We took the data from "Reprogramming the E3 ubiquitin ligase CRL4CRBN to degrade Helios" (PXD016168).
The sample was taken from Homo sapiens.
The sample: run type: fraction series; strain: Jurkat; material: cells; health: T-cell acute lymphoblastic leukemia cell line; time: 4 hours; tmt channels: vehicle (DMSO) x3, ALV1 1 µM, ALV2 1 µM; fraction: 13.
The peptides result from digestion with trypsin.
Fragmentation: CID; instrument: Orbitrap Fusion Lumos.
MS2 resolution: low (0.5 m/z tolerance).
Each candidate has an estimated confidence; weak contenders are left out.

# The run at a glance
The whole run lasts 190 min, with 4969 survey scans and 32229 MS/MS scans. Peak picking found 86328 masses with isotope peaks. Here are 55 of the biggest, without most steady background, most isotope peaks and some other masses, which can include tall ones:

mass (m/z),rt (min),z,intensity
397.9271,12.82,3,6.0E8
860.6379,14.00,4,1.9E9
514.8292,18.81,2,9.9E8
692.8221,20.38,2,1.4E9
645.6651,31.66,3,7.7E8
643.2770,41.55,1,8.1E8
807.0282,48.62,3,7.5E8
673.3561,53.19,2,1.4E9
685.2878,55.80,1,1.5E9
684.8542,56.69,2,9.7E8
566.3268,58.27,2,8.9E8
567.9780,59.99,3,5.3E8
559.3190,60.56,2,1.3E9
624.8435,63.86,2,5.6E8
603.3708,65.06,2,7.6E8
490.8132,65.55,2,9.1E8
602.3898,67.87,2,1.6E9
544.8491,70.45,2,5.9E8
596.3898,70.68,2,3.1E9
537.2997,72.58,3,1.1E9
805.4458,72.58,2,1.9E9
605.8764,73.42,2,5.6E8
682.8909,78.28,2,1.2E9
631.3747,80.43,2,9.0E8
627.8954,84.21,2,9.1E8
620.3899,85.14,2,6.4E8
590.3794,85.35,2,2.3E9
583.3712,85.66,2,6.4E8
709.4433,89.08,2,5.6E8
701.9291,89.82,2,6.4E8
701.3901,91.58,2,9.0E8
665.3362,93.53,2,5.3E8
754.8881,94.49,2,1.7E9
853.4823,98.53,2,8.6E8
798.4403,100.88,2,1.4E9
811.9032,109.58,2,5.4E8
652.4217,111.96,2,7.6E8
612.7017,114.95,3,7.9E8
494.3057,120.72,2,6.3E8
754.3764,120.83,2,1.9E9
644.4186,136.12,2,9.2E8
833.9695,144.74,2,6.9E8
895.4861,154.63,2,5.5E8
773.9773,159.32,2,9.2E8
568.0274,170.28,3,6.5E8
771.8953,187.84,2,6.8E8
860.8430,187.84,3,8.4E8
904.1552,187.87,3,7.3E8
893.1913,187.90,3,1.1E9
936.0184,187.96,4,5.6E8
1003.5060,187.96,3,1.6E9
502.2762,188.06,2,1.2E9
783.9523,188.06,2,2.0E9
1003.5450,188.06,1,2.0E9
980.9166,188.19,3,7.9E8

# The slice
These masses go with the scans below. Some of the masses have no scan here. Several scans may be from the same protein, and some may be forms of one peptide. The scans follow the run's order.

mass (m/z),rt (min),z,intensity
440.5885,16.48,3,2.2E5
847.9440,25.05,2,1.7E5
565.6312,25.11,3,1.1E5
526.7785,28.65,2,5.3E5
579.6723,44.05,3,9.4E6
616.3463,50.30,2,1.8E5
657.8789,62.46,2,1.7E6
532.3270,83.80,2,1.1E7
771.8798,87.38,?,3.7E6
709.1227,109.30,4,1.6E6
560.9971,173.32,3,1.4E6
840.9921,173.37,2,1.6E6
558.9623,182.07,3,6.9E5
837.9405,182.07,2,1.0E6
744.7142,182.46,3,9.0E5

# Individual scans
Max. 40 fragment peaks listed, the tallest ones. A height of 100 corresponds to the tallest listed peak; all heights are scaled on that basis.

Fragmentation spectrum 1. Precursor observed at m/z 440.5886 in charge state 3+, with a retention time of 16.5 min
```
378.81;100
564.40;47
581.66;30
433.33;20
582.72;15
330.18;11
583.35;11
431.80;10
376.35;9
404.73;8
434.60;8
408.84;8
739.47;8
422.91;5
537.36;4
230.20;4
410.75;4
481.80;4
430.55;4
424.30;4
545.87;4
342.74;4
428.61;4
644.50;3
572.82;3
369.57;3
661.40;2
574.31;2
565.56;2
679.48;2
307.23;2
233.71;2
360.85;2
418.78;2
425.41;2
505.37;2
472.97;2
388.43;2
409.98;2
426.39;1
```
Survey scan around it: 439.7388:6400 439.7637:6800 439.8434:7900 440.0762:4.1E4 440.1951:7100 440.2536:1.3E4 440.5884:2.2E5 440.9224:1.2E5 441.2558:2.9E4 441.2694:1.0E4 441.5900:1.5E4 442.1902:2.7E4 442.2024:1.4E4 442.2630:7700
Best candidate: (tmt)-RPASDMGK(tmt)
Estimated confidence: 99%
Protein: Thymocyte selection-associated high mobility group box protein TOX (TOX, O94900)
What each peak is:
```
378.81;100 [b5 2+]
564.40;47 [y3]
581.66;30 [none]
433.33;20 [y2]
582.72;15 [none]
330.18;11 [none]
583.35;11 [none]
431.80;10 [none]
376.35;9 [y1]
404.73;8 [none]
434.60;8 [prec-H2O 3+]
408.84;8 [none]
739.47;8 [b5-NH3]
422.91;5 [none]
537.36;4 [b3-NH3]
230.20;4 [none]
410.75;4 [none]
481.80;4 [none]
430.55;4 [none]
424.30;4 [none]
545.87;4 [none]
342.74;4 [none]
428.61;4 [none]
644.50;3 [none]
572.82;3 [none]
369.57;3 [none]
661.40;2 [y4-H2O]
574.31;2 [none]
565.56;2 [y3 iso1]
679.48;2 [none]
307.23;2 [none]
233.71;2 [none]
360.85;2 [none]
418.78;2 [none]
425.41;2 [none]
505.37;2 [none]
472.97;2 [none]
388.43;2 [none]
409.98;2 [none]
426.39;1 [none]
```

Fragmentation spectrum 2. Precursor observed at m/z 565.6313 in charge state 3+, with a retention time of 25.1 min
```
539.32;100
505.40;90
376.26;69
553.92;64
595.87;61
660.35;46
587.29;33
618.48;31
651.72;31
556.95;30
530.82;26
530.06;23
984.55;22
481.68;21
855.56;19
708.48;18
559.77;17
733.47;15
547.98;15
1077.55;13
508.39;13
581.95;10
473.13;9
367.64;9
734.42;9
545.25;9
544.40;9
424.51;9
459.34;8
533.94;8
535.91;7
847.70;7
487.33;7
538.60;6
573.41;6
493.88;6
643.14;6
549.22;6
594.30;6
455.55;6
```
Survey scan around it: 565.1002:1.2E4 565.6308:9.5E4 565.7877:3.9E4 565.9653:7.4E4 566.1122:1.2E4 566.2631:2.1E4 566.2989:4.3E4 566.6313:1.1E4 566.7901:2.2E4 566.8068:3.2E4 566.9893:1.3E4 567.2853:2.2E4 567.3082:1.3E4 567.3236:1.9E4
Best candidate: (tmt)-TQQM(ox)NNDLEK(tmt)
Estimated confidence: 99%
Protein: Girdin (CCDC88A, Q3V6T2)
What each peak is:
```
539.32;100 [b7 2+]
505.40;90 [y2]
376.26;69 [y1]
553.92;64 [none]
595.87;61 [b8 2+]
660.35;46 [b9 2+]
587.29;33 [b3]
618.48;31 [y3]
651.72;31 [none]
556.95;30 [none]
530.82;26 [none]
530.06;23 [none]
984.55;22 [none]
481.68;21 [b6 2+ or y6 2+]
855.56;19 [none]
708.48;18 [none]
559.77;17 [prec-H2O 3+]
733.47;15 [y4]
547.98;15 [none]
1077.55;13 [b7]
508.39;13 [none]
581.95;10 [none]
473.13;9 [none]
367.64;9 [none]
734.42;9 [none]
545.25;9 [none]
544.40;9 [none]
424.51;9 [y5 2+]
459.34;8 [b2]
533.94;8 [none]
535.91;7 [none]
847.70;7 [y5]
487.33;7 [y2-H2O]
538.60;6 [none]
573.41;6 [none]
493.88;6 [none]
643.14;6 [none]
549.22;6 [none]
594.30;6 [none]
455.55;6 [none]
```

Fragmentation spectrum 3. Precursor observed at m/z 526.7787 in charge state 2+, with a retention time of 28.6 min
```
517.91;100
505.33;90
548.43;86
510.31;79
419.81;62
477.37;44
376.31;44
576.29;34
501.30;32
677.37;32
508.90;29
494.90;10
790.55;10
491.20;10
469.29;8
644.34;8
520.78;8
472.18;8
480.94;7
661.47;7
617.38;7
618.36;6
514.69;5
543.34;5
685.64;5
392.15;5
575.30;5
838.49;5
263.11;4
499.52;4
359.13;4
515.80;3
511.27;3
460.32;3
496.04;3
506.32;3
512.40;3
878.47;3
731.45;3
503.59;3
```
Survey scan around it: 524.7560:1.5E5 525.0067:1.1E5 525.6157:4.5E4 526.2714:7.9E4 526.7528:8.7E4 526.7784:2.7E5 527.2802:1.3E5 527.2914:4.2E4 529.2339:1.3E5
Best candidate: unknown

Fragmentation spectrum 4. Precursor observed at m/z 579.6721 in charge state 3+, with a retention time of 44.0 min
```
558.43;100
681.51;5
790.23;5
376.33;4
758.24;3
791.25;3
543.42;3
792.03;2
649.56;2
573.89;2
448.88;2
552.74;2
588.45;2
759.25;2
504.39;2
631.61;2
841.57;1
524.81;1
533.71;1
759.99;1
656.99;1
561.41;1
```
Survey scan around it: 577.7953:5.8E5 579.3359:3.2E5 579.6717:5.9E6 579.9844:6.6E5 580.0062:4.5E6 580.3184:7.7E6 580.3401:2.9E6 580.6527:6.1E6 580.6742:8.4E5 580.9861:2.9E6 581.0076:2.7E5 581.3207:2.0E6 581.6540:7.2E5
Best candidate: (tmt)-QQLLESPAHQK(tmt)
Estimated confidence: 90%
Protein: Calmodulin-regulated spectrin-associated protein 1 (CAMSAP1, Q5T5Y3)
What each peak is:
```
558.43;100 [none]
681.51;5 [none]
790.23;5 [none]
376.33;4 [y1]
758.24;3 [none]
791.25;3 [none]
543.42;3 [none]
792.03;2 [none]
649.56;2 [none]
573.89;2 [prec-H2O 3+]
448.88;2 [none]
552.74;2 [none]
588.45;2 [none]
759.25;2 [none]
504.39;2 [none]
631.61;2 [none]
841.57;1 [none]
524.81;1 [none]
533.71;1 [none]
759.99;1 [none]
656.99;1 [none]
561.41;1 [none]
```

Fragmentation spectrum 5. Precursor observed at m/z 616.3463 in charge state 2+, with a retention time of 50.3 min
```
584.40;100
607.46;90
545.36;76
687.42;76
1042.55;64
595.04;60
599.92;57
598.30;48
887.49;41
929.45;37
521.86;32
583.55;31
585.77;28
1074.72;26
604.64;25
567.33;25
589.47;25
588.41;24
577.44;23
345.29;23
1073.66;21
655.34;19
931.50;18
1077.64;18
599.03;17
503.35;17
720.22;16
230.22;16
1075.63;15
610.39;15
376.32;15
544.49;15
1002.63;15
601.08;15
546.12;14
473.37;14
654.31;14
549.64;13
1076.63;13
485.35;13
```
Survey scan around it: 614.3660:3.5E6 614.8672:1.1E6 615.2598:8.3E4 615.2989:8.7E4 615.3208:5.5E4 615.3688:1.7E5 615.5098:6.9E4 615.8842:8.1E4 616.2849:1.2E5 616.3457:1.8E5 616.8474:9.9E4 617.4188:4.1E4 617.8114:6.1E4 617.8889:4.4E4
Best candidate: (tmt)-AALSDAELGR
Estimated confidence: 90%
Protein: Proline-rich protein 36 (PRR36, Q9H6K5)
What each peak is:
```
584.40;100 [none]
607.46;90 [prec-H2O 2+]
545.36;76 [y5]
687.42;76 [b5]
1042.55;64 [none]
595.04;60 [none]
599.92;57 [none]
598.30;48 [none]
887.49;41 [b7]
929.45;37 [none]
521.86;32 [none]
583.55;31 [none]
585.77;28 [none]
1074.72;26 [none]
604.64;25 [none]
567.33;25 [none]
589.47;25 [none]
588.41;24 [none]
577.44;23 [none]
345.29;23 [y3]
1073.66;21 [none]
655.34;19 [none]
931.50;18 [y9]
1077.64;18 [none]
599.03;17 [none]
503.35;17 [none]
720.22;16 [none]
230.22;16 [none]
1075.63;15 [none]
610.39;15 [none]
376.32;15 [none]
544.49;15 [a4]
1002.63;15 [none]
601.08;15 [none]
546.12;14 [none]
473.37;14 [none]
654.31;14 [none]
549.64;13 [none]
1076.63;13 [none]
485.35;13 [b3]
```

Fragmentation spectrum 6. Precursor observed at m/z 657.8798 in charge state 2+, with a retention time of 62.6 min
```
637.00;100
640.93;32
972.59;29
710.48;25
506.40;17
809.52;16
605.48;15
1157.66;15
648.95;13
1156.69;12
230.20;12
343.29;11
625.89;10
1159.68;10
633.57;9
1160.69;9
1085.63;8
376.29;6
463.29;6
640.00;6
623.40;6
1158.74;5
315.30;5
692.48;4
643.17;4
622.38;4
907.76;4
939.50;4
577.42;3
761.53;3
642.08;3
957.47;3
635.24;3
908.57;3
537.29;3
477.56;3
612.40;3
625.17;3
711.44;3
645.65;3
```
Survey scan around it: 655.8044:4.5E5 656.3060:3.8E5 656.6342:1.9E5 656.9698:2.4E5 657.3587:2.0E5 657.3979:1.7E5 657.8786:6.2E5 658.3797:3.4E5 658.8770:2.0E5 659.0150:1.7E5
Best candidate: (tmt)-LYVSC(cam)SK(tmt)
Estimated confidence: 99%
Protein: Calmodulin-regulated spectrin-associated protein 1 (CAMSAP1, Q5T5Y3)
What each peak is:
```
637.00;100 [none]
640.93;32 [none]
972.59;29 [y6]
710.48;25 [y4]
506.40;17 [b2]
809.52;16 [y5]
605.48;15 [b3]
1157.66;15 [none]
648.95;13 [prec-H2O 2+]
1156.69;12 [none]
230.20;12 [none]
343.29;11 [b1]
625.89;10 [none]
1159.68;10 [none]
633.57;9 [none]
1160.69;9 [none]
1085.63;8 [none]
376.29;6 [y1]
463.29;6 [y2]
640.00;6 [none]
623.40;6 [y3]
1158.74;5 [none]
315.30;5 [a1]
692.48;4 [none]
643.17;4 [none]
622.38;4 [none]
907.76;4 [none]
939.50;4 [b6]
577.42;3 [a3]
761.53;3 [none]
642.08;3 [none]
957.47;3 [none]
635.24;3 [none]
908.57;3 [none]
537.29;3 [none]
477.56;3 [none]
612.40;3 [none]
625.17;3 [none]
711.44;3 [y4 iso1]
645.65;3 [none]
```

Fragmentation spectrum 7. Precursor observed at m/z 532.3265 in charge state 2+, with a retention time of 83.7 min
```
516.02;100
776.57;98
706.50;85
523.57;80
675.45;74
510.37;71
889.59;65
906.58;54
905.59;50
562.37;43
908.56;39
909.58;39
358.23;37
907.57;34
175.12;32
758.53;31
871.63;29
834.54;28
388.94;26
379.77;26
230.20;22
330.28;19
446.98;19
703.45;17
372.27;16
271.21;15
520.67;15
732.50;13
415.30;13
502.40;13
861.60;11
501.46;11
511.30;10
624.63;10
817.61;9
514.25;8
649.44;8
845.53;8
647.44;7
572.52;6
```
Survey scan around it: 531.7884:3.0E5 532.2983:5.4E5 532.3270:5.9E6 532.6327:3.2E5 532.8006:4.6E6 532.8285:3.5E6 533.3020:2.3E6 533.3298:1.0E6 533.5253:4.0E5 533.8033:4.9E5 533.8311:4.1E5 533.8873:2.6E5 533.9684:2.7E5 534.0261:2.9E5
Best candidate: (tmt)-QGFITLR
Estimated confidence: 99%
Protein: Midasin (MDN1, Q9NU22)
What each peak is:
```
516.02;100 [none]
776.57;98 [b5]
706.50;85 [y6]
523.57;80 [prec-H2O 2+]
675.45;74 [b4]
510.37;71 [none]
889.59;65 [b6]
906.58;54 [none]
905.59;50 [none]
562.37;43 [b3]
908.56;39 [none]
909.58;39 [none]
358.23;37 [b1]
907.57;34 [none]
175.12;32 [y1]
758.53;31 [b5-H2O]
871.63;29 [b6-H2O]
834.54;28 [none]
388.94;26 [none]
379.77;26 [none]
230.20;22 [none]
330.28;19 [a1]
446.98;19 [none]
703.45;17 [none]
372.27;16 [y3-NH3]
271.21;15 [y2-NH3]
520.67;15 [none]
732.50;13 [none]
415.30;13 [b2]
502.40;13 [y4]
861.60;11 [a6]
501.46;11 [none]
511.30;10 [none]
624.63;10 [none]
817.61;9 [none]
514.25;8 [none]
649.44;8 [y5]
845.53;8 [none]
647.44;7 [a4]
572.52;6 [none]
```

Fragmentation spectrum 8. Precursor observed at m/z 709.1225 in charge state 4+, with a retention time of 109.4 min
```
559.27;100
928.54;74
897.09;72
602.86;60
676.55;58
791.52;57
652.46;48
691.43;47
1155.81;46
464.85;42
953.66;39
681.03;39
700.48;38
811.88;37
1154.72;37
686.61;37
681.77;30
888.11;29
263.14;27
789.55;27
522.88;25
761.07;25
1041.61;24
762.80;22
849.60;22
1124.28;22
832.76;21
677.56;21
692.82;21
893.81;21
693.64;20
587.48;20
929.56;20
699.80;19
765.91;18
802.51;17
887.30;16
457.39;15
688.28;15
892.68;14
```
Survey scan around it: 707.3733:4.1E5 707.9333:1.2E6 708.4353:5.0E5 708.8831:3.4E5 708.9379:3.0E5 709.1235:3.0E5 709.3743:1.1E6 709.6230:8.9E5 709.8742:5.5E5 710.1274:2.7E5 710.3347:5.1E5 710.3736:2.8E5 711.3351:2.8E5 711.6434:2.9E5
Best candidate: (tmt)-K(tmt)PGTAMC(cam)VGC(cam)GSQIHDQFILR
Estimated confidence: 99%
Protein: Insulin gene enhancer protein ISL-2 (ISL2, Q96A47)
What each peak is:
```
559.27;100 [none]
928.54;74 [y7]
897.09;72 [b13 2+]
602.86;60 [b7 2+]
676.55;58 [y5]
791.52;57 [y6]
652.46;48 [b8 2+]
691.43;47 [none]
1155.81;46 [none]
464.85;42 [y7 2+]
953.66;39 [b14 2+]
681.03;39 [b9 2+]
700.48;38 [none]
811.88;37 [b18 3+]
1154.72;37 [none]
686.61;37 [none]
681.77;30 [b15 3+]
888.11;29 [b13-H2O 2+]
263.14;27 [none]
789.55;27 [b11 2+]
522.88;25 [b6 2+]
761.07;25 [b10 2+]
1041.61;24 [y8]
762.80;22 [b17 3+]
849.60;22 [b19 3+]
1124.28;22 [y20 2+]
832.76;21 [none]
677.56;21 [y5 iso1]
692.82;21 [none]
893.81;21 [none]
693.64;20 [none]
587.48;20 [b1]
929.56;20 [y7 iso1]
699.80;19 [none]
765.91;18 [y13 2+]
802.51;17 [none]
887.30;16 [b20 3+ or y15-NH3 2+]
457.39;15 [b5 2+]
688.28;15 [none]
892.68;14 [none]
```

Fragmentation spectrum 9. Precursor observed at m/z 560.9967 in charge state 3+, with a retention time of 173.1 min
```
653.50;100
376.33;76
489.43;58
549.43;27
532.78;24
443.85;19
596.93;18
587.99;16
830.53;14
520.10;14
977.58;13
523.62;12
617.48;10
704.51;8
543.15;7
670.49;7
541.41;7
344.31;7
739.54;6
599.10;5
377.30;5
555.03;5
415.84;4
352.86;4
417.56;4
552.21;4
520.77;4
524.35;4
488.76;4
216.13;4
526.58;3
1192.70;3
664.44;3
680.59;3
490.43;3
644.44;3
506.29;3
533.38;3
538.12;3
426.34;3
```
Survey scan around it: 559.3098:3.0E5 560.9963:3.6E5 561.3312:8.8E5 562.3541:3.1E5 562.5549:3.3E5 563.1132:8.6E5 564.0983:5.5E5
Best candidate: (tmt)-LVVEC(cam)FSQLK(tmt)
Estimated confidence: 99%
Protein: Midasin (MDN1, Q9NU22)
What each peak is:
```
653.50;100 [b9 2+]
376.33;76 [y1]
489.43;58 [y2]
549.43;27 [none]
532.78;24 [b7 2+]
443.85;19 [none]
596.93;18 [b8 2+]
587.99;16 [b8-H2O 2+]
830.53;14 [b5]
520.10;14 [none]
977.58;13 [b6]
523.62;12 [none]
617.48;10 [y3]
704.51;8 [y4]
543.15;7 [none]
670.49;7 [b4]
541.41;7 [b3]
344.31;7 [none]
739.54;6 [none]
599.10;5 [none]
377.30;5 [y1 iso1]
555.03;5 [none]
415.84;4 [b5 2+]
352.86;4 [y4 2+]
417.56;4 [none]
552.21;4 [none]
520.77;4 [none]
524.35;4 [none]
488.76;4 [none]
216.13;4 [none]
526.58;3 [none]
1192.70;3 [b8]
664.44;3 [none]
680.59;3 [none]
490.43;3 [y2 iso1]
644.44;3 [b9-H2O 2+]
506.29;3 [y6 2+]
533.38;3 [none]
538.12;3 [none]
426.34;3 [y5 2+]
```

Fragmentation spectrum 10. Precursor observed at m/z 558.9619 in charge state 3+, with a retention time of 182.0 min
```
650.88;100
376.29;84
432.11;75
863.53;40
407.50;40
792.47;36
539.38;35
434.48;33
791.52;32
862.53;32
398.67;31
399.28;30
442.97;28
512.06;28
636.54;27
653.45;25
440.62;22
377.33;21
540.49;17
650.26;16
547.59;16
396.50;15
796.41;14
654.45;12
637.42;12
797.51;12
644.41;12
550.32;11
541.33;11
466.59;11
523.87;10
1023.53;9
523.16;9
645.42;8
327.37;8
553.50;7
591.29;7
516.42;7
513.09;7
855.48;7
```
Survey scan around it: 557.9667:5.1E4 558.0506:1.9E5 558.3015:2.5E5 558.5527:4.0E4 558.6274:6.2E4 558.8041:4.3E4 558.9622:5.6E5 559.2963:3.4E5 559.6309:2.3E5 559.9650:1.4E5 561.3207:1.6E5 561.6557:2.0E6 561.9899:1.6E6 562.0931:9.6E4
Best candidate: (tmt)-WDLFAC(cam)NYK(tmt)
Estimated confidence: 99%
Protein: Cohesin subunit SA-2 (STAG2, Q8N3U4)
What each peak is:
```
650.88;100 [none]
376.29;84 [y1]
432.11;75 [b5 2+]
863.53;40 [none]
407.50;40 [y4 2+]
792.47;36 [none]
539.38;35 [y2]
434.48;33 [none]
791.52;32 [b4]
862.53;32 [b5]
398.67;31 [none]
399.28;30 [none]
442.97;28 [y5 2+]
512.06;28 [b6 2+]
636.54;27 [none]
653.45;25 [y3]
440.62;22 [none]
377.33;21 [y1 iso1]
540.49;17 [y2 iso1]
650.26;16 [b8 2+]
547.59;16 [none]
396.50;15 [b4 2+]
796.41;14 [y4-NH3]
654.45;12 [y3 iso1]
637.42;12 [none]
797.51;12 [none]
644.41;12 [b3]
550.32;11 [none]
541.33;11 [none]
466.59;11 [none]
523.87;10 [none]
1023.53;9 [none]
523.16;9 [none]
645.42;8 [none]
327.37;8 [y3 2+]
553.50;7 [none]
591.29;7 [none]
516.42;7 [y6 2+]
513.09;7 [none]
855.48;7 [none]
```

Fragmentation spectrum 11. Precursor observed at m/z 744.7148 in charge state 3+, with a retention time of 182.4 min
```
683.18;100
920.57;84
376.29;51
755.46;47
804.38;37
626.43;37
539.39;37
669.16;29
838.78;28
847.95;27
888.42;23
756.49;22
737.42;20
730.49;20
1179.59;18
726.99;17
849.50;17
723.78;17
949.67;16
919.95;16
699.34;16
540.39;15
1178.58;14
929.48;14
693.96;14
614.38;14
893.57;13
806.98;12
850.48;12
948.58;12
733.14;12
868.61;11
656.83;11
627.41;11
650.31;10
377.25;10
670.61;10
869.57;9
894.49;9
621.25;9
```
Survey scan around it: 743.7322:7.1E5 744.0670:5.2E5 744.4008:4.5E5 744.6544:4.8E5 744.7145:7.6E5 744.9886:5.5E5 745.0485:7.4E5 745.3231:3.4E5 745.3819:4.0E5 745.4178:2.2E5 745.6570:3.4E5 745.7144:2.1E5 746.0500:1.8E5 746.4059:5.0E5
Best candidate: (tmt)-SAM(ox)QSVVDDWIESYK(tmt)
Estimated confidence: 99%
Protein: Cohesin subunit SA-2 (STAG2, Q8N3U4) (or a close relative)
What each peak is:
```
683.18;100 [b10 2+]
920.57;84 [none]
376.29;51 [y1]
755.46;47 [y4]
804.38;37 [b12 2+]
626.43;37 [y3]
539.39;37 [y2]
669.16;29 [none]
838.78;28 [none]
847.95;27 [none]
888.42;23 [none]
756.49;22 [y4 iso1]
737.42;20 [y4-H2O]
730.49;20 [b11-H2O 2+]
1179.59;18 [none]
726.99;17 [none]
849.50;17 [b6 or y12 2+]
723.78;17 [none]
949.67;16 [y14-H2O 2+]
919.95;16 [b14-H2O 2+]
699.34;16 [none]
540.39;15 [y2 iso1]
1178.58;14 [b9]
929.48;14 [none]
693.96;14 [none]
614.38;14 [none]
893.57;13 [none]
806.98;12 [none]
850.48;12 [none]
948.58;12 [b7]
733.14;12 [none]
868.61;11 [y5]
656.83;11 [none]
627.41;11 [y3 iso1]
650.31;10 [none]
377.25;10 [y1 iso1]
670.61;10 [none]
869.57;9 [none]
894.49;9 [none]
621.25;9 [none]
```

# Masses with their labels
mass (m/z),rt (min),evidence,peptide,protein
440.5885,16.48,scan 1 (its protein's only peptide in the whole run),(tmt)-RPASDMGK(tmt),TOX (rests on one peptide)
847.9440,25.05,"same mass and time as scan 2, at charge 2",(tmt)-TQQM(ox)NNDLEK(tmt),CCDC88A
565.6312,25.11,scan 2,(tmt)-TQQM(ox)NNDLEK(tmt),CCDC88A
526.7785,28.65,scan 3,unknown,-
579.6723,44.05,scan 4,(tmt)-QQLLESPAHQK(tmt),CAMSAP1
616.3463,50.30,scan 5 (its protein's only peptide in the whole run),(tmt)-AALSDAELGR,PRR36 (rests on one peptide)
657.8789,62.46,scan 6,(tmt)-LYVSC(cam)SK(tmt),CAMSAP1
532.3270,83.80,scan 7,(tmt)-QGFITLR,MDN1
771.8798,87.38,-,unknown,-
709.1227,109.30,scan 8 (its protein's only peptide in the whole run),(tmt)-K(tmt)PGTAMC(cam)VGC(cam)GSQIHDQFILR,ISL2 (rests on one peptide)
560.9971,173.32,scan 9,(tmt)-LVVEC(cam)FSQLK(tmt),MDN1
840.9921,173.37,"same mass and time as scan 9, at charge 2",(tmt)-LVVEC(cam)FSQLK(tmt),MDN1
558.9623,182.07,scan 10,(tmt)-WDLFAC(cam)NYK(tmt),STAG2
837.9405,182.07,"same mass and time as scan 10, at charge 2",(tmt)-WDLFAC(cam)NYK(tmt),STAG2
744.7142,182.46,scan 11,(tmt)-SAM(ox)QSVVDDWIESYK(tmt),STAG2 (or a close relative)

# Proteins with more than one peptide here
- Scans 4 and 6: 2 peptides of Calmodulin-regulated spectrin-associated protein 1 (CAMSAP1, Q5T5Y3). These scans cover residues 212-222 and 715-721 of its 1602 residues.
- Scans 7 and 9: 2 peptides of Midasin (MDN1, Q9NU22). These scans cover residues 1267-1273 and 2812-2821 of its 5596 residues.
- Scans 10 and 11: 2 peptides of Cohesin subunit SA-2 (STAG2, Q8N3U4). These scans cover residues 93-107 and 706-714 of its 1231 residues. 1 of the peptides could also come from a close relative.